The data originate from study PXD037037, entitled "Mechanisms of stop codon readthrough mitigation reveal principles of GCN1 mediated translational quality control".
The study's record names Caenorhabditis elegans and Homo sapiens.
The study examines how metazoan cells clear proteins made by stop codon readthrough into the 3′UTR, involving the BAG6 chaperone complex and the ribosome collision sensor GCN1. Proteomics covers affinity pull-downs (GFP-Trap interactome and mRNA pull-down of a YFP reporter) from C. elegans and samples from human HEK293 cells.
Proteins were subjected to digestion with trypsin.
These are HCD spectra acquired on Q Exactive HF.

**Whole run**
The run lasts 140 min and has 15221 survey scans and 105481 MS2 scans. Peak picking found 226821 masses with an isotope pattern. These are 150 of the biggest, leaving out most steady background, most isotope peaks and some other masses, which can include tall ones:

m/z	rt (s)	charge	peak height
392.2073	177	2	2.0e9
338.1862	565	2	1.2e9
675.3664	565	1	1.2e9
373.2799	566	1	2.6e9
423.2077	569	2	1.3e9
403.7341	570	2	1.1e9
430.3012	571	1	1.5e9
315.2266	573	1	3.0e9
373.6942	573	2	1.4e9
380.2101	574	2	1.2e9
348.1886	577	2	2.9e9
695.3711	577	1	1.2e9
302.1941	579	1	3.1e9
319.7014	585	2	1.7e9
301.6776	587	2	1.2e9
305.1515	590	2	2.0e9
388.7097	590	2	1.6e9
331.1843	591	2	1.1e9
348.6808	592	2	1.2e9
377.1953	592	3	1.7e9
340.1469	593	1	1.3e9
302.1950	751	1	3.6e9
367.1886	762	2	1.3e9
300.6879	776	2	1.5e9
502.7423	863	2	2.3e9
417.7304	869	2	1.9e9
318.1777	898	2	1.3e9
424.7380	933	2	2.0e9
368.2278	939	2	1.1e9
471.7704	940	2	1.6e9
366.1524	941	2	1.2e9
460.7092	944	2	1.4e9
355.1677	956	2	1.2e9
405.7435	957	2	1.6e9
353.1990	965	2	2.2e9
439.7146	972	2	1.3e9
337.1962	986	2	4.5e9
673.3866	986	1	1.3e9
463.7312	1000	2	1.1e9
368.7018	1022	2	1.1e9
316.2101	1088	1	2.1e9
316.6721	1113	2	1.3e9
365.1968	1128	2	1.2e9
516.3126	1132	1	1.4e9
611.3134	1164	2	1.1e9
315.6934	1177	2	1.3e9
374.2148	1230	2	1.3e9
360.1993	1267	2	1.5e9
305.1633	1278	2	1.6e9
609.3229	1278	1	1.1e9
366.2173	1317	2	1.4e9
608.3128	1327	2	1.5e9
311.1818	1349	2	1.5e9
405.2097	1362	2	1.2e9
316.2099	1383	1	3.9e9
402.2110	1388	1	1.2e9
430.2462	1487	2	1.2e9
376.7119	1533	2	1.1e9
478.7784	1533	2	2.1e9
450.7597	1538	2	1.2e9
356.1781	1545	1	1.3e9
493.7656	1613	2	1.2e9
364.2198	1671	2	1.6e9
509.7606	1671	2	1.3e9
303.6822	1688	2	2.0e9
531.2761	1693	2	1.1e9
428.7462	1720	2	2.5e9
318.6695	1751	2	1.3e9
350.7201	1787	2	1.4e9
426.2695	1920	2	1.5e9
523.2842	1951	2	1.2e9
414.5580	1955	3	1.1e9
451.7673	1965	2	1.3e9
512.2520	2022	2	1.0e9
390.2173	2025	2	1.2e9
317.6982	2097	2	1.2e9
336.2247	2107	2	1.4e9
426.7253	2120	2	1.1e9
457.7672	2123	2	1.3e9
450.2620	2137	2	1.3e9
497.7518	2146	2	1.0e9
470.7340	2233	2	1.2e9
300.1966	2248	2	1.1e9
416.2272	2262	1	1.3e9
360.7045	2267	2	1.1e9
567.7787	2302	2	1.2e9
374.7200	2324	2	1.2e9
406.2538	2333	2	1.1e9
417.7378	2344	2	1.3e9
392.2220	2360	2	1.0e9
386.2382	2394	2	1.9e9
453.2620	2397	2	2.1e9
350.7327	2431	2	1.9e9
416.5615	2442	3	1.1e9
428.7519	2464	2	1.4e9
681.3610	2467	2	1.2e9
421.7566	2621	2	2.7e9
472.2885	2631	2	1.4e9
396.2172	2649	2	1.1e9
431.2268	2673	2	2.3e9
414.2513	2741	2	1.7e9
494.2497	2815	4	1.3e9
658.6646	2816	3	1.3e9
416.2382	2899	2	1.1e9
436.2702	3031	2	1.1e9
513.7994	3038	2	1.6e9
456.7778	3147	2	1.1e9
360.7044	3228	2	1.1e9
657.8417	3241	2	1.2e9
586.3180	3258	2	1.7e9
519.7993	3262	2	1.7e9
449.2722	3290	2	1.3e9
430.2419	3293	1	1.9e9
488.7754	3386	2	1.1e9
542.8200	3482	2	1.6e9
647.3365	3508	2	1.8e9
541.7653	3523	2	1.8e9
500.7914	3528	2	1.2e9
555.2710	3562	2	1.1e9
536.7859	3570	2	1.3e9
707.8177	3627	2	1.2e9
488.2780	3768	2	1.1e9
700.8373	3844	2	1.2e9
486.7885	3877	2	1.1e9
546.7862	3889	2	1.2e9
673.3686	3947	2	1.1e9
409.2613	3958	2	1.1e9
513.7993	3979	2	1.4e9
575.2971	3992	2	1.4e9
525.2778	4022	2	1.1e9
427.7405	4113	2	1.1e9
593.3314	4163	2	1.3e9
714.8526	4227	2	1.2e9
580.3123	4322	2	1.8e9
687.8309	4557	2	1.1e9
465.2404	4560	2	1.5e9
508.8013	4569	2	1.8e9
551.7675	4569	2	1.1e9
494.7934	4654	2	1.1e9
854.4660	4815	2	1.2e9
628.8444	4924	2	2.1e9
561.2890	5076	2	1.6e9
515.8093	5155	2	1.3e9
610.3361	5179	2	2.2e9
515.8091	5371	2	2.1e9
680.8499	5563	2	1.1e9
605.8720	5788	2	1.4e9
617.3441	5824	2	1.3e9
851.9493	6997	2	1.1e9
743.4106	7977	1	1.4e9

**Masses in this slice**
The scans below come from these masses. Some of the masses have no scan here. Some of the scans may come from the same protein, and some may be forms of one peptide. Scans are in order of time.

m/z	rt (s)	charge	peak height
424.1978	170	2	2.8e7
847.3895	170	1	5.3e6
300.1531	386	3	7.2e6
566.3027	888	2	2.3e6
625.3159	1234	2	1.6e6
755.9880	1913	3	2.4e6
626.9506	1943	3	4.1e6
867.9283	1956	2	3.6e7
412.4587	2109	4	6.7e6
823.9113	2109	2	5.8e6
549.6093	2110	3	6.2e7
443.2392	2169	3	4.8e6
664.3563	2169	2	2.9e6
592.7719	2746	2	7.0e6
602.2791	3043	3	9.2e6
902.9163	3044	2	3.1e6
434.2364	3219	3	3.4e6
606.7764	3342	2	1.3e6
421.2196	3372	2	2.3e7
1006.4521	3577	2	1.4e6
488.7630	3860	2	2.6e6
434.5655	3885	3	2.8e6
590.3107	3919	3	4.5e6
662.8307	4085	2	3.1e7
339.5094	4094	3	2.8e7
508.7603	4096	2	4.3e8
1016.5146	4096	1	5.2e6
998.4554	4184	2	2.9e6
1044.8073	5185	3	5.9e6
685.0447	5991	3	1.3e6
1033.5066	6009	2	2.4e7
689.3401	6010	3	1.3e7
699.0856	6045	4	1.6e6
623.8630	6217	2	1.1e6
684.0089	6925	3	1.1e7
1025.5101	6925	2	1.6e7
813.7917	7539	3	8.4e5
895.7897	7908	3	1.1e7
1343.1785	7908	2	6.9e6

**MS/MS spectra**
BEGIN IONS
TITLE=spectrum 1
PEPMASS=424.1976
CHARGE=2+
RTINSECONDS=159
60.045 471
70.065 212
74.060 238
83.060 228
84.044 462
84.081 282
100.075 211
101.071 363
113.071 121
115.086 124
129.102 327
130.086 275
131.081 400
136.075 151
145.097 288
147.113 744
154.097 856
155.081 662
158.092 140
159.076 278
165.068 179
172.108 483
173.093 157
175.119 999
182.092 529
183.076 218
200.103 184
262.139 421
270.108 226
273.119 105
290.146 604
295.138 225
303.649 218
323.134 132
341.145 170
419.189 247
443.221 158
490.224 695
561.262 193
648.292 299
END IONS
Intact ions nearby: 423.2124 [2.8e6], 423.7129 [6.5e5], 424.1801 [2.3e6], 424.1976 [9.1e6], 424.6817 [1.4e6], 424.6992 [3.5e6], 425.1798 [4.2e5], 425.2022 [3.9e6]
Ions assigned: 175.119 [y1 +R] | 290.146 [y2 +D] | 419.189 [y3 +E] | 490.224 [y4 +A] | 561.262 [y5 +A] | 648.292 [y6 +S] | 200.103 [b2 +QA] | 158.092 [y1-17] | 273.119 [y2-17] | 182.092 [b2-18] | 183.076 [b2-17] | 270.108 [b3-17] | 341.145 [b4-17] | 101.071 [a1] | 172.108 [a2] | 131.081 [int AS-28] | 159.076 [int AS] | 60.045 [S immonium] | 84.044 [E-18 immonium]
Top candidate: QASAAEDR
Estimated probability: 99%
Protein: Lamin-B2 (LMNB2, Q03252, Homo sapiens)

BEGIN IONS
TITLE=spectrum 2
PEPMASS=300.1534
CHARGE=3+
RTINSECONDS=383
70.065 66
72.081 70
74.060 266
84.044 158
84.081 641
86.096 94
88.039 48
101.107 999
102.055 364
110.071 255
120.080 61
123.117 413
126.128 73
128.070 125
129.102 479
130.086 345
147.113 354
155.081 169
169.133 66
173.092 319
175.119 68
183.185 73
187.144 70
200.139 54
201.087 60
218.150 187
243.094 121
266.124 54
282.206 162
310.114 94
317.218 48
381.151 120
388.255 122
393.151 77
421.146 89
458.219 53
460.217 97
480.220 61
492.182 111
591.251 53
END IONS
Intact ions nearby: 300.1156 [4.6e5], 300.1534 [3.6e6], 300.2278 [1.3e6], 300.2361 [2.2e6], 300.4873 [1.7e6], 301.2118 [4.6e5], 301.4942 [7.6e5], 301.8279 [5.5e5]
Ions assigned: 147.113 [y1 +K] | 74.060 [y1(2+)] | 218.150 [y2 +A] | 317.218 [y3 +V] | 388.255 [y4 +A] | 201.087 [b2 +AE] | 129.102 [y1-18] | 130.086 [y1-17] | 200.139 [y2-18] | 492.182 [b5-18] | 173.092 [a2] | 266.124 [int GHA] | 310.114 [int DGH] | 381.151 [int DGHA] | 72.081 [V immonium] | 84.044 [E-18 immonium] | 84.081 [K-17 immonium] | 88.039 [D immonium] | 101.107 [K immonium] | 102.055 [E immonium] | 110.071 [H immonium]
Top candidate: AEDGHAVAK as its M+1 isotope
Estimated probability: 99%
Protein: Lamin-B2 (LMNB2, Q03252, Homo sapiens)

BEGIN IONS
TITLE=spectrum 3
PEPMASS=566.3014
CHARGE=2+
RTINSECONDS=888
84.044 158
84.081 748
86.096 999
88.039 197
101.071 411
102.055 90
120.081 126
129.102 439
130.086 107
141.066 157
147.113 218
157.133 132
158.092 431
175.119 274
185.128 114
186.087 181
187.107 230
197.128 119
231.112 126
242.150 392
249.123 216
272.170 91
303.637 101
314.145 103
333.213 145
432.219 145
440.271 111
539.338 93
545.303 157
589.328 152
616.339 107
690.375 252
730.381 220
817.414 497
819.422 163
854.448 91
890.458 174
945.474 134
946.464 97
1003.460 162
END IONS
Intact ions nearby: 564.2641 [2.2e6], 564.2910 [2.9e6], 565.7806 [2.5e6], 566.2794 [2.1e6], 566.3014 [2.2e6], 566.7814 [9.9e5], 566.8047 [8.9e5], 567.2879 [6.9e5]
Ions assigned: 147.113 [y1 +K] | 333.213 [y2 +K(cm)] | 589.328 [y6] | 690.375 [y7 +T] | 819.422 [y8 +E] | 890.458 [y9 +A] | 242.150 [b3 +GAL] | 129.102 [y1-18] | 130.086 [y1-17] | 101.071 [a2] | 186.087 [int GAG] | 84.044 [E-18 immonium] | 84.081 [K-17 immonium] | 86.096 [L/I immonium] | 102.055 [E immonium]
Top candidate: GALAETGAGAK(cm)K
Estimated probability: 75%
Protein: Small ribosomal subunit protein uS5m (MRPS5, P82675, Homo sapiens), if the peptide is right

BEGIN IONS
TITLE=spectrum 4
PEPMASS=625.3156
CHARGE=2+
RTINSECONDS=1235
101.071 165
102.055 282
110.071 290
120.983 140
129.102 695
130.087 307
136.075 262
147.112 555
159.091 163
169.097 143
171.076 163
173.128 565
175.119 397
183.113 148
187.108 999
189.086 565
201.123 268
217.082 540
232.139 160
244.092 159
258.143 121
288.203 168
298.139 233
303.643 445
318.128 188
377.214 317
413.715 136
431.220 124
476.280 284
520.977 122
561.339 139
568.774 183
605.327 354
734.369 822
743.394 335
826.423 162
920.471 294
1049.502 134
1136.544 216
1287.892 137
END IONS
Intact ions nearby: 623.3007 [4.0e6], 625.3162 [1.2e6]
Ions assigned: 175.119 [y1 +R] | 377.214 [y3 +TT] | 476.280 [y4 +V] | 605.327 [y5 +E] | 734.369 [y6 +E] | 920.471 [y7 +K(cm)] | 1049.502 [y8 +E] | 1136.544 [y9 +S] | 568.774 [y9(2+)] | 201.123 [b2 +IS] | 183.113 [b2-18] | 173.128 [a2] | 102.055 [E immonium]
Top candidate: ISEK(cm)EEVTTR
Estimated probability: 75%
Protein: Lamin-B2 (LMNB2, Q03252, Homo sapiens), if the peptide is right

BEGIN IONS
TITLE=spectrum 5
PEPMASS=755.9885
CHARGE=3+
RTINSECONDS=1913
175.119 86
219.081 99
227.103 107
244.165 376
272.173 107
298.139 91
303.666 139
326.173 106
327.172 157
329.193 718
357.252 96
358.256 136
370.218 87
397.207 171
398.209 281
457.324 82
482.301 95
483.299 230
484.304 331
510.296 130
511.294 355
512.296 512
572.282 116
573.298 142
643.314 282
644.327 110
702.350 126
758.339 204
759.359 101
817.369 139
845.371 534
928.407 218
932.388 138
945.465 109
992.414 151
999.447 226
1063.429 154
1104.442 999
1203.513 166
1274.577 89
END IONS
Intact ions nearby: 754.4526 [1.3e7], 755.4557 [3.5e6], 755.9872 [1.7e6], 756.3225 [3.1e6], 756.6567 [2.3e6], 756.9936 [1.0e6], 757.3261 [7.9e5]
Ions assigned: 175.119 [y1 +R] | 272.173 [y2 +P] | 329.193 [y3 +G] | 572.282 [y5 +QD] | 643.314 [y6 +A] | 758.339 [y7 +D] | 845.371 [y8 +S] | 992.414 [y9 +M(ox)] | 1063.429 [y10 +A] | 573.298 [b5] | 702.350 [b6 +E] | 817.369 [b7 +D] | 932.388 [b8 +D] | 1104.442 [b10 +GD] | 1203.513 [b11 +V] | 928.407 [y9-64] | 999.447 [y10-64] | 219.081 [int AM(ox)]
Top candidate: SSRLEEDDGDVAM(ox)SDAQDGPR
Estimated probability: 99%
Protein: Nuclear RNA export factor 1 (NXF1, Q9UBU9, Homo sapiens)

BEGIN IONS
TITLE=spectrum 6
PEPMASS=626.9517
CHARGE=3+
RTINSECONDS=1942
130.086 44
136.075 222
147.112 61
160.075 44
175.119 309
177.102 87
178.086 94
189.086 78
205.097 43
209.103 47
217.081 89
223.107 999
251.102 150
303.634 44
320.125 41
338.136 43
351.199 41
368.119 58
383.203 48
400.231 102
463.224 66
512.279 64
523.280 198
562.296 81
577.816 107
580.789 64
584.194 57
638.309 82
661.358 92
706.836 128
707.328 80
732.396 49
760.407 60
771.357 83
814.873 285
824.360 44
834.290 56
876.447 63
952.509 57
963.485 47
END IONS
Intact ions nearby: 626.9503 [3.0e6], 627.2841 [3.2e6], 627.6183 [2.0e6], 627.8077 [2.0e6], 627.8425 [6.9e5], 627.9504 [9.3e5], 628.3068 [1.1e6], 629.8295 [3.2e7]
Ions assigned: 175.119 [y1 +R] | 400.231 [y3 +PQ] | 760.407 [y6 +VNF] | 523.280 [y8(2+) +ER] | 580.789 [y9(2+) +D] | 638.309 [y10(2+) +D] | 706.836 [y11(2+) +H] | 771.357 [y12(2+) +E] | 814.873 [y13(2+) +S] | 251.102 [b2 +SY] | 338.136 [b3 +S] | 834.290 [b7] | 383.203 [y3-17] | 320.125 [b3-18] | 223.107 [a2] | 189.086 [int SE-28] | 217.081 [int SE] | 368.119 [int HDD] | 136.075 [Y immonium]
Top candidate: SYSEHDDERVNFPQR
Estimated probability: 99%
Protein: Nuclear RNA export factor 1 (NXF1, Q9UBU9, Homo sapiens)

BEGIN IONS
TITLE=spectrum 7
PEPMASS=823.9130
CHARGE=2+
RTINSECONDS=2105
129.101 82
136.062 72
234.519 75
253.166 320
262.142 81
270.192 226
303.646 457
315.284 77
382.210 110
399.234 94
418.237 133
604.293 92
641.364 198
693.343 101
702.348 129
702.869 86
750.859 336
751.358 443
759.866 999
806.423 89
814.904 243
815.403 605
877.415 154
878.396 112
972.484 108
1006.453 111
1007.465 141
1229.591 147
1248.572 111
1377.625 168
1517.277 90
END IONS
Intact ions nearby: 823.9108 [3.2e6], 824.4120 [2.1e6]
Ions assigned: 262.142 [y2 +DK] | 418.237 [y3 +R] | 604.293 [y5 +GE] | 877.415 [y8 +AMA] | 1006.453 [y9 +E] | 1248.572 [y11 +LE] | 1377.625 [y12 +E] | 270.192 [b2 +IR] | 399.234 [b3 +E] | 641.364 [b5 +LE] | 972.484 [b8 +EAM] | 1229.591 [b11 +AGE] | 693.343 [b12(2+) +R] | 750.859 [b13(2+) +D] | 129.101 [y1-18] | 253.166 [b2-17] | 382.210 [b3-17] | 814.904 [precursor-18(2+)] | 815.403 [precursor-17(2+)] | 751.358 [b13(2+) M+1]
Top candidate: IRELEEAMAGERDK
Estimated probability: 99%
Protein: Lamin-B2 (LMNB2, Q03252, Homo sapiens)

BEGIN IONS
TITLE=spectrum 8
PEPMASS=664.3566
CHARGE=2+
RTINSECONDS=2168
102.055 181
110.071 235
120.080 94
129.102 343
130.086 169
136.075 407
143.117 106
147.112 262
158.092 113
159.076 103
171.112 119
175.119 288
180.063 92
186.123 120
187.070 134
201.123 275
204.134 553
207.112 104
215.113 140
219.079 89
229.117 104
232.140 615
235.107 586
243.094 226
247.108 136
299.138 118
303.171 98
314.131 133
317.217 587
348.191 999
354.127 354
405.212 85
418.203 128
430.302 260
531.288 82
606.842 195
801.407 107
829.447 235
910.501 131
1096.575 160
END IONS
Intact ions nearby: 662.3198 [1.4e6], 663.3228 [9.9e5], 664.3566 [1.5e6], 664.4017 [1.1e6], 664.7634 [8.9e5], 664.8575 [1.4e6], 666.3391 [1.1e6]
Ions assigned: 175.119 [y1 +R] | 232.140 [y2 +G] | 418.203 [y4 +GE] | 531.288 [y5 +I] | 829.447 [y8 +GQI] | 606.842 [y11(2+) +LNR] | 229.117 [b2 +DL] | 910.501 [b8] | 1096.575 [b10 +GE] | 158.092 [y1-17] | 215.113 [y2-17] | 201.123 [a2] | 102.055 [E immonium]
Top candidate: DLNRGQIIGEGR
Estimated probability: 99%
Protein: Small ribosomal subunit protein uS5m (MRPS5, P82675, Homo sapiens)

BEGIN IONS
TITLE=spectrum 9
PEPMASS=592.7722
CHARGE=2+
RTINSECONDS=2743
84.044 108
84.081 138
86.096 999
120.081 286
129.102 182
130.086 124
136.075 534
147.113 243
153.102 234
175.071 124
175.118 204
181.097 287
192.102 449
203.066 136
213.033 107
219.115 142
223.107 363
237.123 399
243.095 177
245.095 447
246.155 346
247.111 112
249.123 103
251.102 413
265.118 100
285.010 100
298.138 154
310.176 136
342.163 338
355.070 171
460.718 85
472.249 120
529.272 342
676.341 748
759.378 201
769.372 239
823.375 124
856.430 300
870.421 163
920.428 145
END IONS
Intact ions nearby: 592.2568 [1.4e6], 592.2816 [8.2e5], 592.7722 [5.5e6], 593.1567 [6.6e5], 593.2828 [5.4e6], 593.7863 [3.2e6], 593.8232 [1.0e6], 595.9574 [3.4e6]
Ions assigned: 175.118 [y1 +R] | 246.155 [y2 +A] | 472.249 [y4 +PE] | 529.272 [y5 +G] | 676.341 [y6 +F] | 823.375 [y7 +M(ox)] | 920.428 [y8 +P] | 460.718 [y8(2+)] | 265.118 [b2 +YT] | 759.378 [y7-64] | 856.430 [y8-64] | 247.111 [b2-18] | 237.123 [a2] | 298.138 [int PEA] | 84.044 [E-18 immonium] | 120.081 [F immonium] | 136.075 [Y immonium]
Top candidate: YTPM(ox)FGPEAR
Estimated probability: 99%
Protein: Sphingomyelin phosphodiesterase 4 (SMPD4, Q9NXE4, Homo sapiens)

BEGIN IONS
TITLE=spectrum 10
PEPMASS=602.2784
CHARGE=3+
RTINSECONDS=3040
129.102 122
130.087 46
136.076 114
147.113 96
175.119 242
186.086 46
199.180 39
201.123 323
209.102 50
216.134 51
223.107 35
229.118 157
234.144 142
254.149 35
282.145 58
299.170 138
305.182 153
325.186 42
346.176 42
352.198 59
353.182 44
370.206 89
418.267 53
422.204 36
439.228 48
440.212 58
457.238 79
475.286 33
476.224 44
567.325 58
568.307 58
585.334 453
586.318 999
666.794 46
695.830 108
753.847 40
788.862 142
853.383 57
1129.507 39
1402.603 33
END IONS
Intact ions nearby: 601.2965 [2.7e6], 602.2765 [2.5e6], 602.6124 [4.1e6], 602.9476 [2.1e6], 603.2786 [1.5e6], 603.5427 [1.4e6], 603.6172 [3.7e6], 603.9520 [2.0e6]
Ions assigned: 175.119 [y1 +R] | 476.224 [y3 +WD] | 695.830 [y10(2+)] | 788.862 [y12(2+) +AD] | 853.383 [y13(2+) +E] | 229.118 [b2 +VE] | 1129.507 [y8-17] | 282.145 [b3-18] | 201.123 [a2] | 370.206 [int IQQ]
Top candidate: VEADMIQQREEWDR
Estimated probability: 90%
Protein: Small ribosomal subunit protein uS5m (MRPS5, P82675, Homo sapiens)

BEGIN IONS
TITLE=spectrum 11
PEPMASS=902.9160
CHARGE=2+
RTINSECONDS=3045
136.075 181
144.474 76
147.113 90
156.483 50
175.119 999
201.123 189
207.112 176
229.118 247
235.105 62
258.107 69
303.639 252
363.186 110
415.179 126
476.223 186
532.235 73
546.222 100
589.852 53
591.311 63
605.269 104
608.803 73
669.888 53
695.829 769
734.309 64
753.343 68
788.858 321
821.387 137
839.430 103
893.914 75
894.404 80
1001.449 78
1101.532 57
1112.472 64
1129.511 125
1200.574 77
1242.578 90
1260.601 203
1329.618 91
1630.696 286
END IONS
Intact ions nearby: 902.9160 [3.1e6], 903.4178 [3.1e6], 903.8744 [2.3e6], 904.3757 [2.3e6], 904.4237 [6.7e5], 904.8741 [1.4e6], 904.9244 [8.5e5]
The same neutral mass as scan 10, at another charge and at about the same time. Recurring here: that scan's b2, y1, y3, y10(2+) and y12(2+).
Ions assigned: 175.119 [y1 +R] | 476.223 [y3 +WD] | 605.269 [y4 +E] | 734.309 [y5 +E] | 695.829 [y10(2+)] | 753.343 [y11(2+) +D] | 788.858 [y12(2+) +A] | 229.118 [b2 +VE] | 415.179 [b4 +AD] | 546.222 [b5 +M] | 1200.574 [b10] | 1329.618 [b11 +E] | 1630.696 [b13 +WD] | 1001.449 [y7-17] | 1129.511 [y8-17] | 1242.578 [y9-17] | 201.123 [a2] | 893.914 [precursor-18(2+)] | 894.404 [precursor-17(2+)]
Top candidate: VEADMIQQREEWDR
Estimated probability: 99%
Protein: Small ribosomal subunit protein uS5m (MRPS5, P82675, Homo sapiens)

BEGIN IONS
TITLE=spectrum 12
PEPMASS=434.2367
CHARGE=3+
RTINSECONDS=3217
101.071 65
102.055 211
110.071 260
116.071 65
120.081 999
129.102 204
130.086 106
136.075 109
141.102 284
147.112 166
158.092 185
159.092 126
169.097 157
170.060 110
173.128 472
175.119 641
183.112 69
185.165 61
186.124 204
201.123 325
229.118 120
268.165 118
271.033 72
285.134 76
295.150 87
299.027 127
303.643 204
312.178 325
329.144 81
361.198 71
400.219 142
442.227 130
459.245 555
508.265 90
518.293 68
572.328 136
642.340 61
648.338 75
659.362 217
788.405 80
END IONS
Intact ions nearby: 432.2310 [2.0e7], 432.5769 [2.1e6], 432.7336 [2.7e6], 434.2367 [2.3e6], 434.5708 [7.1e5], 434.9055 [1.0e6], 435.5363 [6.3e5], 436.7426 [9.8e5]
Ions assigned: 175.119 [y1 +R] | 312.178 [y2 +H] | 459.245 [y3 +F] | 572.328 [y4 +L] | 659.362 [y5 +S] | 788.405 [y6 +E] | 400.219 [b3 +VK(cam)D] | 642.340 [b5 +LE] | 158.092 [y1-17] | 295.150 [y2-17] | 268.165 [b2-17] | 173.128 [int SL-28] | 183.112 [int SL-18] | 201.123 [int SL] | 229.118 [int DL] | 285.134 [int FH] | 102.055 [E immonium] | 110.071 [H immonium] | 120.081 [F immonium]
Top candidate: VK(cam)DLESLFHR
Estimated probability: 50%
Alternative assignments: (cam)-VKDLESLFHR (25%)
Protein: Lamin-B2 (LMNB2, Q03252, Homo sapiens), if the peptide is right

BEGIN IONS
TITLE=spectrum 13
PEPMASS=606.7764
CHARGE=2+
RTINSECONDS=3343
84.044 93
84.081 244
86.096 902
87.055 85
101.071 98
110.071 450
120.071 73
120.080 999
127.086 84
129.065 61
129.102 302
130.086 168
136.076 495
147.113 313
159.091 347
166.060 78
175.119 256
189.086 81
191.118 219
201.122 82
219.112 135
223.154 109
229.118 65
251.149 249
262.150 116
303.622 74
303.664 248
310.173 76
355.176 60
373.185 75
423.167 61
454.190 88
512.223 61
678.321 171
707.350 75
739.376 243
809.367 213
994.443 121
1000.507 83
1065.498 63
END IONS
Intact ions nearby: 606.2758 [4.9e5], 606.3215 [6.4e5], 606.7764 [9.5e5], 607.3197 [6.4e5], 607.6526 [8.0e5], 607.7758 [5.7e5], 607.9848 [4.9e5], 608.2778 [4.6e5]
Ions assigned: no assignments
Top candidate: no peptide assigned

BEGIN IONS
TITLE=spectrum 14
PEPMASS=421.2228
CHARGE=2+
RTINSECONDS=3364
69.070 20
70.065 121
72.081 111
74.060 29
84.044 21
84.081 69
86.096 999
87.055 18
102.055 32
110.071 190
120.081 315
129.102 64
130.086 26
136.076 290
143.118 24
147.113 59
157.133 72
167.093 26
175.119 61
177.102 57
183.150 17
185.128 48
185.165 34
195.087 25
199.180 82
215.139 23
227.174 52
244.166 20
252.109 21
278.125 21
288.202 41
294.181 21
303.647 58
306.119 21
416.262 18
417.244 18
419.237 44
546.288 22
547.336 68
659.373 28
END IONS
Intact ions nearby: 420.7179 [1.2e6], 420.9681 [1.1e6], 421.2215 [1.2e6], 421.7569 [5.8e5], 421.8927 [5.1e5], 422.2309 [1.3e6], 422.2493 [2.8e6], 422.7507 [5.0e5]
Ions assigned: 175.119 [y1 +R] | 288.202 [y2 +L] | 417.244 [y3 +E] | 546.288 [y4 +E] | 659.373 [y5 +L] | 84.044 [a1] | 86.096 [L/I immonium] | 102.055 [E immonium]
Top candidate: (pyro)-QALEELR
Estimated probability: 99%
Protein: Lamin-B2 (LMNB2, Q03252, Homo sapiens) (or a close relative)

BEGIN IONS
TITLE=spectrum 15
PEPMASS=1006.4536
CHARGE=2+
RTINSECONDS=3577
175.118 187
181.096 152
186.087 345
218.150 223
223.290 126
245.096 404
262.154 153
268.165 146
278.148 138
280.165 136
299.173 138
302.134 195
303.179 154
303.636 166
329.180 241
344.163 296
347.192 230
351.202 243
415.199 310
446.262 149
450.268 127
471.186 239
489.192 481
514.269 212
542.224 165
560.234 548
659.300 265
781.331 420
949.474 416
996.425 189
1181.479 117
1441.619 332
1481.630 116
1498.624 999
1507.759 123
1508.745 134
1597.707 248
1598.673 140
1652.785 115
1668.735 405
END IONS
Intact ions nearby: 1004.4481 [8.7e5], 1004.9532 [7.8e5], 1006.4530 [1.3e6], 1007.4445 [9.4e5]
Ions assigned: 175.118 [y1 +R] | 781.331 [y6] | 996.425 [y8 +SQ] | 1181.479 [y10 +GQ] | 1441.619 [y12 +PY] | 1498.624 [y13 +G] | 1597.707 [y14 +V] | 1668.735 [y15 +A] | 245.096 [b2 +M(ox)P] | 344.163 [b3 +V] | 415.199 [b4 +A] | 514.269 [b5 +V] | 1481.630 [y13-17] | 181.096 [b2-64] | 280.165 [b3-64] | 351.202 [b4-64] | 450.268 [b5-64] | 186.087 [int GQ] | 268.165 [int PVA]
Top candidate: M(ox)PVAVGPYGQSQPSC(cam)FDR
Estimated probability: 99%
Protein: Reactive oxygen species modulator 1 (ROMO1, P60602, Homo sapiens)

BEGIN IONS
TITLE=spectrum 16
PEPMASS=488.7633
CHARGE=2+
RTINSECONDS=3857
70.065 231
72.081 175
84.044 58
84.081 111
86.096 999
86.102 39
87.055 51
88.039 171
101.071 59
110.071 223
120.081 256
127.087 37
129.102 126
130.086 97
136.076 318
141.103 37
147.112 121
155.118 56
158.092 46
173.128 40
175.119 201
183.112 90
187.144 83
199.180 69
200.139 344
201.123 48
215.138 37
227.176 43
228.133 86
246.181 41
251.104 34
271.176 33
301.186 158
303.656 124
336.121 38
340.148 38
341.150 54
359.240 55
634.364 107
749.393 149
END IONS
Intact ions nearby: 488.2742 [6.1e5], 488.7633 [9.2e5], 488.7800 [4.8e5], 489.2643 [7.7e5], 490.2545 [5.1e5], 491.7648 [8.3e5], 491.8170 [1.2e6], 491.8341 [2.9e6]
Ions assigned: 175.119 [y1 +R] | 359.240 [y3 +AL] | 634.364 [y5 +FQ] | 749.393 [y6 +D] | 228.133 [b2 +NL] | 158.092 [y1-17] | 271.176 [y2-17] | 87.055 [a1] | 200.139 [a2] | 84.044 [Q-17 immonium] | 86.096 [L/I immonium] | 88.039 [D immonium] | 101.071 [Q immonium] | 120.081 [F immonium]
Top candidate: NLDFQALR
Estimated probability: 98%
Protein: Beta-1,4-N-acetylgalactosaminyltransferase 3 (B4GALNT3, Q6L9W6, Homo sapiens)

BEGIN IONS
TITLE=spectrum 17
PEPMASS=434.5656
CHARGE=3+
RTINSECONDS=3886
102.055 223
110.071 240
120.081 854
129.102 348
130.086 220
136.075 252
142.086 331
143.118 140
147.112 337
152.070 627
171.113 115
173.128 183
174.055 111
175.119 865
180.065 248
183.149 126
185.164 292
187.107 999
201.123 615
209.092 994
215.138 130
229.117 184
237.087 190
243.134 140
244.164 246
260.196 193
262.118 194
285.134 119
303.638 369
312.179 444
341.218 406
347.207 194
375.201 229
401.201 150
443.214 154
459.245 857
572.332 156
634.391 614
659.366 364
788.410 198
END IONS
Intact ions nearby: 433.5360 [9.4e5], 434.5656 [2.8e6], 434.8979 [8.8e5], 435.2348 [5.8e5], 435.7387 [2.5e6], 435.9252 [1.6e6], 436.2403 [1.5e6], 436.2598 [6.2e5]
Ions assigned: 175.119 [y1 +R] | 312.179 [y2 +H] | 459.245 [y3 +F] | 572.332 [y4 +L] | 659.366 [y5 +S] | 788.410 [y6 +E] | 401.201 [b3 +VK(cm)D] | 102.055 [E immonium] | 110.071 [H immonium] | 120.081 [F immonium]
Top candidate: VK(cm)DLESLFHR
Estimated probability: 70%
Protein: Lamin-B2 (LMNB2, Q03252, Homo sapiens), if the peptide is right

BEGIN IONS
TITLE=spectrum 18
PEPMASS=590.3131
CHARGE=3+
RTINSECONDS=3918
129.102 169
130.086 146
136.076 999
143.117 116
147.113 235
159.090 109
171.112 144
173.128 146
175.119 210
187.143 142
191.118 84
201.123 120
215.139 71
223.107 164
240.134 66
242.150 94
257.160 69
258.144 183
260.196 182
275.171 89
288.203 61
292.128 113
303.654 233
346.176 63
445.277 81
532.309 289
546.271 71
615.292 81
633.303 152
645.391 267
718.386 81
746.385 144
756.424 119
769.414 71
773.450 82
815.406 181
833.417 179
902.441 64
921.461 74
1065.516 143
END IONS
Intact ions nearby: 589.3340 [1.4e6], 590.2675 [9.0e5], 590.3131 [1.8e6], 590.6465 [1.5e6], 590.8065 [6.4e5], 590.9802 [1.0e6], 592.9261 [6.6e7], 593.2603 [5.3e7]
Ions assigned: 147.113 [y1 +K] | 275.171 [y2 +Q] | 445.277 [y4 +GL] | 532.309 [y5 +S] | 645.391 [y6 +L] | 773.450 [y7 +Q] | 546.271 [b4] | 633.303 [b5 +S] | 746.385 [b6 +L] | 833.417 [b7 +S] | 129.102 [y1-18] | 130.086 [y1-17] | 257.160 [y2-18] | 258.144 [y2-17] | 756.424 [y7-17] | 615.292 [b5-18] | 769.414 [b7-64] | 815.406 [b7-18] | 718.386 [a6] | 143.117 [int GL-28] | 171.112 [int GL] | 173.128 [int SL-28] | 201.123 [int SL] | 242.150 [int QL] | 292.128 [int YQ] | 136.076 [Y immonium]
Top candidate: M(ox)RLESLSYQLSGLQK
Estimated probability: 99%
Protein: Lamin-B2 (LMNB2, Q03252, Homo sapiens)

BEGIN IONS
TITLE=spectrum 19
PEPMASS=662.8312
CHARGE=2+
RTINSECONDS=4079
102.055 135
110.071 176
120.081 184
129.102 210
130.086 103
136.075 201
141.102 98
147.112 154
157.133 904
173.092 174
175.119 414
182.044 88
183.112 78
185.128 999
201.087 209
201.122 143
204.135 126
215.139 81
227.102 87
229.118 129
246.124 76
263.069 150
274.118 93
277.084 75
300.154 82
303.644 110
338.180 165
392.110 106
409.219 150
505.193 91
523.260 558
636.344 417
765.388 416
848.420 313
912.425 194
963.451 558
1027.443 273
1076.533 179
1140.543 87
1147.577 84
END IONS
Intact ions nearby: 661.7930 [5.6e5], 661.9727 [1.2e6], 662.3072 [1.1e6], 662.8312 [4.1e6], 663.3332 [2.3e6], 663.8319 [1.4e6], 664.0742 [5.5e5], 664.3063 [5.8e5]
Ions assigned: 175.119 [y1 +R] | 338.180 [y2 +Y] | 409.219 [y3 +A] | 523.260 [y4 +N] | 636.344 [y5 +I] | 765.388 [y6 +E] | 912.425 [y7 +M(ox)] | 1027.443 [y8 +D] | 1140.543 [y9 +L] | 185.128 [b2 +LA] | 848.420 [y7-64] | 963.451 [y8-64] | 1076.533 [y9-64] | 1147.577 [y10-64] | 157.133 [a2] | 201.122 [int LD-28] | 229.118 [int LD] | 263.069 [int DM(ox)] | 277.084 [int M(ox)E] | 300.154 [int ALD] | 392.110 [int DM(ox)E] | 505.193 [int LDM(ox)E] | 102.055 [E immonium] | 136.075 [Y immonium]
Top candidate: LALDM(ox)EINAYR
Estimated probability: 99%
Protein: Lamin-B2 (LMNB2, Q03252, Homo sapiens)

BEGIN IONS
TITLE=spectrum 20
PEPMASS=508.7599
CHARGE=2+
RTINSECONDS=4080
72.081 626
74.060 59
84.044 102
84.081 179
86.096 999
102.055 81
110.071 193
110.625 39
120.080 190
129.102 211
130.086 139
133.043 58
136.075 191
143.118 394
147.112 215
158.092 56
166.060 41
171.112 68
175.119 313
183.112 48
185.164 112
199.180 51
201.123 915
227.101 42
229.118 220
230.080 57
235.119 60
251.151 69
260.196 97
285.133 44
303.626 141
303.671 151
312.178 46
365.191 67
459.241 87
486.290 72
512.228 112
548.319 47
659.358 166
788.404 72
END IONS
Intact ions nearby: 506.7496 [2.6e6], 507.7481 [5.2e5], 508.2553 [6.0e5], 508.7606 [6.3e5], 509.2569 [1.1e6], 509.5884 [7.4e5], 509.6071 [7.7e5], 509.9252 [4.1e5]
Ions assigned: 175.119 [y1 +R] | 312.178 [y2 +H] | 459.241 [y3 +F] | 659.358 [y5 +SL] | 788.404 [y6 +E] | 229.118 [b2 +DL] | 158.092 [y1-17] | 201.123 [a2] | 285.133 [int FH] | 84.044 [E-18 immonium] | 86.096 [L/I immonium] | 102.055 [E immonium] | 110.071 [H immonium] | 120.080 [F immonium]
Top candidate: DLESLFHR
Estimated probability: 98%
Protein: Lamin-B2 (LMNB2, Q03252, Homo sapiens)

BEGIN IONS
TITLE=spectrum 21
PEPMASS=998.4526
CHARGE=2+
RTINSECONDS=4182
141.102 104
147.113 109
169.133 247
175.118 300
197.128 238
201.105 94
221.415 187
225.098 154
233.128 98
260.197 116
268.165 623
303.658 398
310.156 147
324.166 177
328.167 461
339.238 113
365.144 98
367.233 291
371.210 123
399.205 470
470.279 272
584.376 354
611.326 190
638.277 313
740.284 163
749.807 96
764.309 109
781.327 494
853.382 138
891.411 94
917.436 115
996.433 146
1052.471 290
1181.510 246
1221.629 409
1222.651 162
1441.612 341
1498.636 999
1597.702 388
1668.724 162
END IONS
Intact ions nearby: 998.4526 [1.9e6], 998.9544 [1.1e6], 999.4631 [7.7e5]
Against scan 15, the neutral mass is about 16.00 Da lighter. Recurring here: scan 15's y1, y6, y12, y13, y14 and y15. Moved by the same mass: that scan's b3 to 328.167, b4 to 399.205.
Ions assigned: 175.118 [y1 +R] | 781.327 [y6] | 1441.612 [y12] | 1498.636 [y13 +G] | 1597.702 [y14 +V] | 1668.724 [y15 +A] | 328.167 [b3 +MPV] | 399.205 [b4 +A] | 310.156 [b3-18] | 201.105 [a2] | 371.210 [a4] | 169.133 [int PV-28] | 197.128 [int PV] | 268.165 [int PVA] | 367.233 [int PVAV]
Top candidate: MPVAVGPYGQSQPSC(cam)FDR
Estimated probability: 90%
Protein: Reactive oxygen species modulator 1 (ROMO1, P60602, Homo sapiens)

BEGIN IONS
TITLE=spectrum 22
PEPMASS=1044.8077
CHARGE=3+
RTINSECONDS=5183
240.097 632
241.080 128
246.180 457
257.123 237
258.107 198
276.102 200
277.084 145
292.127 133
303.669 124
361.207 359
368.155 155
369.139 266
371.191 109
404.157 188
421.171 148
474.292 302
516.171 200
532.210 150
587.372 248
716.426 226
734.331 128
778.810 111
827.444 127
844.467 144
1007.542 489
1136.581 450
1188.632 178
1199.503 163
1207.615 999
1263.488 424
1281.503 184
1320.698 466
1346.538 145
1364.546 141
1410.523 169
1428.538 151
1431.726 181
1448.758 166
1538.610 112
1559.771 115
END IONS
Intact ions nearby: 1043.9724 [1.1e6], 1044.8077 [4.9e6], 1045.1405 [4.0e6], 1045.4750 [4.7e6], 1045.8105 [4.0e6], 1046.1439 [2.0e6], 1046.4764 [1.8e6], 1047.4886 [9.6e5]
Ions assigned: 246.180 [y2 +VK] | 361.207 [y3 +D] | 474.292 [y4 +L] | 587.372 [y5 +L] | 716.426 [y6 +E] | 844.467 [y7 +Q] | 1007.542 [y8 +Y] | 1136.581 [y9 +E] | 1207.615 [y10 +A] | 1320.698 [y11 +L] | 1448.758 [y12 +Q] | 258.107 [b2 +EQ] | 1281.503 [b10] | 1428.538 [b11 +M(ox)] | 778.810 [b12(2+) +Q] | 827.444 [y7-17] | 1431.726 [y12-17] | 1559.771 [y13-17] | 240.097 [b2-18] | 241.080 [b2-17] | 369.139 [b3-18] | 1263.488 [b10-18] | 1364.546 [b11-64] | 1410.523 [b11-18] | 257.123 [int QQ] | 276.102 [int M(ox)Q] | 292.127 [int YQ] | 371.191 [int QEL] | 404.157 [int M(ox)QQ] | 421.171 [int EYQ]
Top candidate: EQEMTEM(diox)RDVM(ox)QQQLAEYQELLDVK
Estimated probability: 45%
Alternative assignments: EQEM(diox)TEMRDVM(ox)QQQLAEYQELLDVK (45%)
Protein: Lamin-B2 (LMNB2, Q03252, Homo sapiens)

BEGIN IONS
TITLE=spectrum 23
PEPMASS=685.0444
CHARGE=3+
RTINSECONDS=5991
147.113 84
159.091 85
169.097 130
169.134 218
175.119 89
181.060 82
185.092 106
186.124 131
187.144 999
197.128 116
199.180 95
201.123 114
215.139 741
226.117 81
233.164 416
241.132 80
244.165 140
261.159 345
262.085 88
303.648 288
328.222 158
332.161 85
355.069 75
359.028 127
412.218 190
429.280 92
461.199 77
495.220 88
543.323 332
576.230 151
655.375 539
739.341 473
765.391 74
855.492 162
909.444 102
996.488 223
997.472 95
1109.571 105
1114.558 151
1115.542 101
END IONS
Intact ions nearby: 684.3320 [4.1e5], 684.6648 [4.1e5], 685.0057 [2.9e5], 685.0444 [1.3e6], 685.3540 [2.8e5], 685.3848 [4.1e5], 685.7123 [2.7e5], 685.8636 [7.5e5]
Ions assigned: 147.113 [y1 +K] | 244.165 [y2 +P] | 429.280 [y3 +K(cam)] | 655.375 [y5 +PE] | 765.391 [y13(2+)] | 215.139 [b2 +TL] | 328.222 [b3 +L] | 855.492 [b8] | 197.128 [b2-18] | 187.144 [a2] | 332.161 [int PSF] | 412.218 [int PEK(cam)] | 461.199 [int PSFE] | 576.230 [int PSFED]
Top candidate: TLLPVPSFEDVSIPEK(cam)PK
Estimated probability: 40%
Protein: Large ribosomal subunit protein uL16m (MRPL16, Q9NX20, Homo sapiens), if the peptide is right

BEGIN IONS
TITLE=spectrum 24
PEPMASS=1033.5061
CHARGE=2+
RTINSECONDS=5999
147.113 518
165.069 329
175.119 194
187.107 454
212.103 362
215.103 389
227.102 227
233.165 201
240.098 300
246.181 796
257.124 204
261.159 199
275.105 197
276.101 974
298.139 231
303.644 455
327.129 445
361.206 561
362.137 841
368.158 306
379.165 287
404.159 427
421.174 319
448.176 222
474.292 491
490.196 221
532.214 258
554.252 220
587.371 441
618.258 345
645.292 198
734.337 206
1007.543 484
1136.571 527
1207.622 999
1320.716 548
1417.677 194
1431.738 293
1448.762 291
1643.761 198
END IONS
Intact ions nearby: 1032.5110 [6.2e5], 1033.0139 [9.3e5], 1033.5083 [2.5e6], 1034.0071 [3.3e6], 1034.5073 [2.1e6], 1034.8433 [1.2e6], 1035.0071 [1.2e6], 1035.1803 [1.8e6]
Ions assigned: 147.113 [y1 +K] | 246.181 [y2 +V] | 361.206 [y3 +D] | 474.292 [y4 +L] | 587.371 [y5 +L] | 1007.543 [y8 +YQE] | 1136.571 [y9 +E] | 1207.622 [y10 +A] | 1320.716 [y11 +L] | 1448.762 [y12 +Q] | 215.103 [b2 +DV] | 362.137 [b3 +M(ox)] | 490.196 [b4 +Q] | 618.258 [b5 +Q] | 1431.738 [y12-17] | 298.139 [b3-64] | 554.252 [b5-64] | 187.107 [a2] | 257.124 [int QQ] | 276.101 [int M(ox)Q] | 404.159 [int M(ox)QQ] | 421.174 [int EYQ]
Top candidate: DVM(ox)QQQLAEYQELLDVK
Estimated probability: 99%
Protein: Lamin-B2 (LMNB2, Q03252, Homo sapiens)

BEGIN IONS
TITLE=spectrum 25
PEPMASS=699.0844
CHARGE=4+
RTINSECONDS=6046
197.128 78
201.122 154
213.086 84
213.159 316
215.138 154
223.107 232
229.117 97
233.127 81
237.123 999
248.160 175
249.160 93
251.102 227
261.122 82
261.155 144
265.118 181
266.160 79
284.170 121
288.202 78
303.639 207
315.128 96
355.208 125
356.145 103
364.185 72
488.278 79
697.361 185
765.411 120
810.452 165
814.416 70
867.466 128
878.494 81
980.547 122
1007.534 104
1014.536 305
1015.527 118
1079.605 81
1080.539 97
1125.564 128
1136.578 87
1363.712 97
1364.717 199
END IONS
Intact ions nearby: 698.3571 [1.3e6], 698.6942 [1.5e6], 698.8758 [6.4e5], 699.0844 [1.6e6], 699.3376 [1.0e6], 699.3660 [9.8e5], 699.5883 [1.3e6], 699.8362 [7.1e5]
Ions assigned: 284.170 [y2 +HK] | 355.208 [y3 +A] | 697.361 [y6 +DQV] | 233.127 [y6(3+)] | 810.452 [y7 +L] | 1014.536 [y9 +GF] | 213.159 [b2 +LV] | 266.160 [y2-18] | 1125.564 [y10-17]
Top candidate: LVVEM(ox)GGRC(cam)EFEEVQGFLDQVAHK
Estimated probability: 90%
Protein: Large ribosomal subunit protein uL16m (MRPL16, Q9NX20, Homo sapiens)

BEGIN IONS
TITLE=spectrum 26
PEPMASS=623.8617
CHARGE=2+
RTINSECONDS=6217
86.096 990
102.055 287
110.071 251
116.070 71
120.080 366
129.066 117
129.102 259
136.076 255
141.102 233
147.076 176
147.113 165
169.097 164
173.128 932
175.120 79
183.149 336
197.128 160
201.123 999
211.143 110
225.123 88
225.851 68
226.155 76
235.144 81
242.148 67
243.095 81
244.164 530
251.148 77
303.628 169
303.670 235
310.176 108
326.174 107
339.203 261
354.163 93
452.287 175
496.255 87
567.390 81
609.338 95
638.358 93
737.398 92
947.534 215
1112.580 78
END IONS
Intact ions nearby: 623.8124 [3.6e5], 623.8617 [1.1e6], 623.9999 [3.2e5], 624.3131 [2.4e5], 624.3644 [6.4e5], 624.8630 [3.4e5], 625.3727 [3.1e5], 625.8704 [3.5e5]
Ions assigned: 147.113 [y1 +K] | 310.176 [y2 +Y] | 496.255 [y3 +W] | 609.338 [y4 +L] | 737.398 [y5 +Q] | 947.534 [y7 +PI] | 201.123 [b2 +SL] | 129.102 [y1-18] | 173.128 [a2] | 183.149 [int PI-28] | 197.128 [int VP] | 211.143 [int PI] | 242.148 [int IQ] | 339.203 [int PIQ] | 452.287 [int PIQL] | 86.096 [L/I immonium] | 136.076 [Y immonium]
Top candidate: SLVPIQLWYK
Estimated probability: 99%
Protein: E3 ubiquitin-protein ligase RNFT2 (RNFT2, Q96EX2, Homo sapiens)

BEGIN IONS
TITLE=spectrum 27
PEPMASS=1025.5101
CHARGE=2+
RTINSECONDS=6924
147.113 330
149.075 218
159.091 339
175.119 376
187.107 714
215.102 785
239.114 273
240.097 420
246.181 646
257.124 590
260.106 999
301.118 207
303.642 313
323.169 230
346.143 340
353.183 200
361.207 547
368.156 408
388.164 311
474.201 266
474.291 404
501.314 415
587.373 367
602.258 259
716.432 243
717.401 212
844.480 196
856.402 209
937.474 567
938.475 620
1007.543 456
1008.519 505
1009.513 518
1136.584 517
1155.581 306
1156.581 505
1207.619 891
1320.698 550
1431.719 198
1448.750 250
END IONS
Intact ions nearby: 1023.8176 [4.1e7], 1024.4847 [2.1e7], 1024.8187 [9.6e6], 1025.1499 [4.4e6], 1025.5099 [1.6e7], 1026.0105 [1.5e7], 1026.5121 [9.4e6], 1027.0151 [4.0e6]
Relative to scan 24, the neutral mass is about 15.99 Da lighter. Recurring here: that scan's y3, y4, y5, y8, y9, y10, y11 and y12. Shifted by that mass: that scan's b3 to 346.143, b4 to 474.201, b5 to 602.258.
Ions assigned: 147.113 [y1 +K] | 246.181 [y2 +V] | 361.207 [y3 +D] | 474.291 [y4 +L] | 587.373 [y5 +L] | 844.480 [y7 +QE] | 1007.543 [y8 +Y] | 1136.584 [y9 +E] | 1207.619 [y10 +A] | 1320.698 [y11 +L] | 1448.750 [y12 +Q] | 215.102 [b2 +DV] | 346.143 [b3 +M] | 474.201 [b4 +Q] | 602.258 [b5 +Q] | 187.107 [a2] | 257.124 [int QQ] | 260.106 [int MQ] | 388.164 [int MQQ]
Top candidate: DVMQQQLAEYQELLDVK
Estimated probability: 99%
Protein: Lamin-B2 (LMNB2, Q03252, Homo sapiens)

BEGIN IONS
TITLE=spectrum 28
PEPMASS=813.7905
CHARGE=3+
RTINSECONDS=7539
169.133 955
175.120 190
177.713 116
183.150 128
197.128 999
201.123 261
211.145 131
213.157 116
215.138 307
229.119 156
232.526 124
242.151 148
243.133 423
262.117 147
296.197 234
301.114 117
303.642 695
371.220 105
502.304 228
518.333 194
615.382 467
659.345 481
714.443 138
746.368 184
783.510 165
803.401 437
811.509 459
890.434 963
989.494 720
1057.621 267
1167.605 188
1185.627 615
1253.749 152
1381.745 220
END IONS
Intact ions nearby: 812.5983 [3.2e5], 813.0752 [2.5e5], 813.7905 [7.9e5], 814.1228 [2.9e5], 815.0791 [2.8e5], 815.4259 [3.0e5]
Ions assigned: 175.120 [y1 +R] | 659.345 [y7] | 746.368 [y8 +S] | 803.401 [y9 +G] | 890.434 [y10 +S] | 989.494 [y11 +V] | 1185.627 [y13 +PV] | 1381.745 [y15 +PV] | 243.133 [b2 +LE] | 1057.621 [b10] | 1253.749 [b12 +PV] | 1167.605 [y13-18] | 215.138 [a2] | 169.133 [int PV-28] | 183.150 [int PL-28] | 197.128 [int PV] | 201.123 [int LS] | 211.145 [int PL] | 296.197 [int VPV] | 502.304 [int PPPPL] | 518.333 [int PPPLL] | 615.382 [int PPPPLL]
Top candidate: LELSPPPPLLPVPVVSGSPVGSSGR as its M+1 isotope
Estimated probability: 90%
Protein: Isoform 2 of Solute carrier family 35 member B1 (SLC35B1, P78383-2, Homo sapiens)

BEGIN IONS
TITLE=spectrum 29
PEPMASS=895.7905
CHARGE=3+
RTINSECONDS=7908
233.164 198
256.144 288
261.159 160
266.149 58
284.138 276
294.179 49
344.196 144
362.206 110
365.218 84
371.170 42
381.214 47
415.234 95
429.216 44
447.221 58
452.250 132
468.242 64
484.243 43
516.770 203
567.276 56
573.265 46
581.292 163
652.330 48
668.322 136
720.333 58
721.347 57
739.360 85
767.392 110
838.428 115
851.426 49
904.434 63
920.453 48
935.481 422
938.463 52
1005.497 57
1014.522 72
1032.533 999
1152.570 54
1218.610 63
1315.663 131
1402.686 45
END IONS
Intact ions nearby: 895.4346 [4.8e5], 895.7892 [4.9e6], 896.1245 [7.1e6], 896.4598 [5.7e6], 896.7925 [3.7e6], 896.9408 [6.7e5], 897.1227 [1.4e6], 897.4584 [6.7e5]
Ions assigned: 294.179 [y2 +FK] | 381.214 [y3 +S] | 452.250 [y4 +A] | 567.276 [y5 +D] | 284.138 [y5(2+)] | 668.322 [y6 +T] | 767.392 [y7 +V] | 838.428 [y8 +A] | 935.481 [y9 +P] | 468.242 [y9(2+)] | 1032.533 [y10 +P] | 516.770 [y10(2+)] | 1218.610 [y11 +W] | 1315.663 [y12 +P] | 1402.686 [y13 +S] | 261.159 [b2 +LF] | 362.206 [b3 +T] | 1014.522 [y10-18] | 344.196 [b3-18] | 415.234 [b4-18] | 1005.497 [b10-18] | 1152.570 [b11-18] | 233.164 [a2] | 266.149 [int PPA] | 365.218 [int PPAV] | 371.170 [int SPW] | 447.221 [int PTFT] | 581.292 [int PPAVTD]
Top candidate: LFTAPTFTGSFLSPWPPAVTDASFK
Estimated probability: 99%
Protein: Sphingomyelin phosphodiesterase 4 (SMPD4, Q9NXE4, Homo sapiens)

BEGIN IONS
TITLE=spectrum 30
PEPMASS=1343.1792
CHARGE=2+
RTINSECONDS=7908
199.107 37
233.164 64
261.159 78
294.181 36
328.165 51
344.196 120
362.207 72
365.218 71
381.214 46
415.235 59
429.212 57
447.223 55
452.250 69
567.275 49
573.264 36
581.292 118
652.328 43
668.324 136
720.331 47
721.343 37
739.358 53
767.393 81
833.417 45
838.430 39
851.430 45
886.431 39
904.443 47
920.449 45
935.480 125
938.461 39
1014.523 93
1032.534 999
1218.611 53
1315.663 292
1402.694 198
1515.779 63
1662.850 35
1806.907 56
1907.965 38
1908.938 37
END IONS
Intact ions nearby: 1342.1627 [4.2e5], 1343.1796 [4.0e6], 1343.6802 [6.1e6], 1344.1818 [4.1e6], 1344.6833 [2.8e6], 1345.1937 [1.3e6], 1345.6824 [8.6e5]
The same neutral mass as scan 29, in a different charge state and at about the same time. The peaks in common include that scan's y6, y7, y8, y9, y10, y11, y12 and y13.
Ions assigned: 294.181 [y2 +FK] | 381.214 [y3 +S] | 452.250 [y4 +A] | 567.275 [y5 +D] | 668.324 [y6 +T] | 767.393 [y7 +V] | 838.430 [y8 +A] | 935.480 [y9 +P] | 1032.534 [y10 +P] | 1218.611 [y11 +W] | 1315.663 [y12 +P] | 1402.694 [y13 +S] | 1515.779 [y14 +L] | 1662.850 [y15 +F] | 1806.907 [y17 +GS] | 1907.965 [y18 +T] | 261.159 [b2 +LF] | 362.207 [b3 +T] | 1014.523 [y10-18] | 344.196 [b3-18] | 415.235 [b4-18] | 233.164 [a2] | 199.107 [int PT] | 365.218 [int PPAV] | 447.223 [int PTFT] | 581.292 [int PPAVTD]
Top candidate: LFTAPTFTGSFLSPWPPAVTDASFK
Estimated probability: 99%
Protein: Sphingomyelin phosphodiesterase 4 (SMPD4, Q9NXE4, Homo sapiens)

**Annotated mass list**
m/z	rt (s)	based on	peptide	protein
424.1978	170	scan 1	QASAAEDR	LMNB2
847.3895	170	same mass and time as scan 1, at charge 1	QASAAEDR	LMNB2
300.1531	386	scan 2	AEDGHAVAK as its M+1 isotope	LMNB2
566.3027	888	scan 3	GALAETGAGAK(cm)K (uncertain)	MRPS5, if the peptide is right
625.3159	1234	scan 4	ISEK(cm)EEVTTR (uncertain)	LMNB2, if the peptide is right
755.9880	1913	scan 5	SSRLEEDDGDVAM(ox)SDAQDGPR	NXF1
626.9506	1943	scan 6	SYSEHDDERVNFPQR	NXF1
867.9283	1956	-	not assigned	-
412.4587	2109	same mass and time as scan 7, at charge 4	IRELEEAMAGERDK	LMNB2
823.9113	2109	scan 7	IRELEEAMAGERDK	LMNB2
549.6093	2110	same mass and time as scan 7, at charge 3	IRELEEAMAGERDK	LMNB2
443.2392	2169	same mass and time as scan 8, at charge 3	DLNRGQIIGEGR	MRPS5
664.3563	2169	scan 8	DLNRGQIIGEGR	MRPS5
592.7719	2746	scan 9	YTPM(ox)FGPEAR	SMPD4
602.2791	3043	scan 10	VEADMIQQREEWDR	MRPS5
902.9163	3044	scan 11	VEADMIQQREEWDR	MRPS5
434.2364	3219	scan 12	VK(cam)DLESLFHR (uncertain)	LMNB2, if the peptide is right
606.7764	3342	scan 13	not assigned	-
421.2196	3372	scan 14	(pyro)-QALEELR	LMNB2 (or a close relative)
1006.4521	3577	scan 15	M(ox)PVAVGPYGQSQPSC(cam)FDR	ROMO1
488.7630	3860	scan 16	NLDFQALR	B4GALNT3
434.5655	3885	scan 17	VK(cm)DLESLFHR (uncertain)	LMNB2, if the peptide is right
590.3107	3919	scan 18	M(ox)RLESLSYQLSGLQK	LMNB2
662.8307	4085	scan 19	LALDM(ox)EINAYR	LMNB2
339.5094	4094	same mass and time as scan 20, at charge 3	DLESLFHR	LMNB2
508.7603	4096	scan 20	DLESLFHR	LMNB2
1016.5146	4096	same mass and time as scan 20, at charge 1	DLESLFHR	LMNB2
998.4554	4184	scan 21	MPVAVGPYGQSQPSC(cam)FDR	ROMO1
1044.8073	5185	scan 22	EQEMTEM(diox)RDVM(ox)QQQLAEYQELLDVK (site uncertain)	LMNB2
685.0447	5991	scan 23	TLLPVPSFEDVSIPEK(cam)PK (only a guess)	MRPL16, if the peptide is right
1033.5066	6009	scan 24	DVM(ox)QQQLAEYQELLDVK	LMNB2
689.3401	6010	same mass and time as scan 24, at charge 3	DVM(ox)QQQLAEYQELLDVK	LMNB2
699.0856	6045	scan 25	LVVEM(ox)GGRC(cam)EFEEVQGFLDQVAHK	MRPL16
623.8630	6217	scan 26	SLVPIQLWYK	RNFT2
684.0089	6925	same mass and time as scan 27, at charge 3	DVMQQQLAEYQELLDVK	LMNB2
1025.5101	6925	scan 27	DVMQQQLAEYQELLDVK	LMNB2
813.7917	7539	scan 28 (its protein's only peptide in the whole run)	LELSPPPPLLPVPVVSGSPVGSSGR as its M+1 isotope	SLC35B1 (rests on one peptide)
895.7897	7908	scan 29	LFTAPTFTGSFLSPWPPAVTDASFK	SMPD4
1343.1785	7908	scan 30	LFTAPTFTGSFLSPWPPAVTDASFK	SMPD4

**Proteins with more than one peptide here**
- Scans 1, 2, 7, 14, 18, 19, 20, 22, 24 and 27: 9 peptides of Lamin-B2 (LMNB2, Q03252, Homo sapiens). These scans cover residues 151-158, 187-195, 258-264, 312-348 and 357-392 of its 620 residues. 1 of the peptides could also come from a close relative. Scans 4, 12 and 17 may belong here too.
- Scans 5 and 6: 2 peptides of Nuclear RNA export factor 1 (NXF1, Q9UBU9, Homo sapiens). These scans cover residues 7-21 and 49-69 of its 619 residues.
- Scans 8, 10 and 11: 2 peptides of Small ribosomal subunit protein uS5m (MRPS5, P82675, Homo sapiens). These scans cover residues 125-136 and 168-181 of its 430 residues. Scan 3 may belong here too.
- Scans 9, 29 and 30: 2 peptides of Sphingomyelin phosphodiesterase 4 (SMPD4, Q9NXE4, Homo sapiens). These scans cover residues 542-566 and 581-590 of its 866 residues.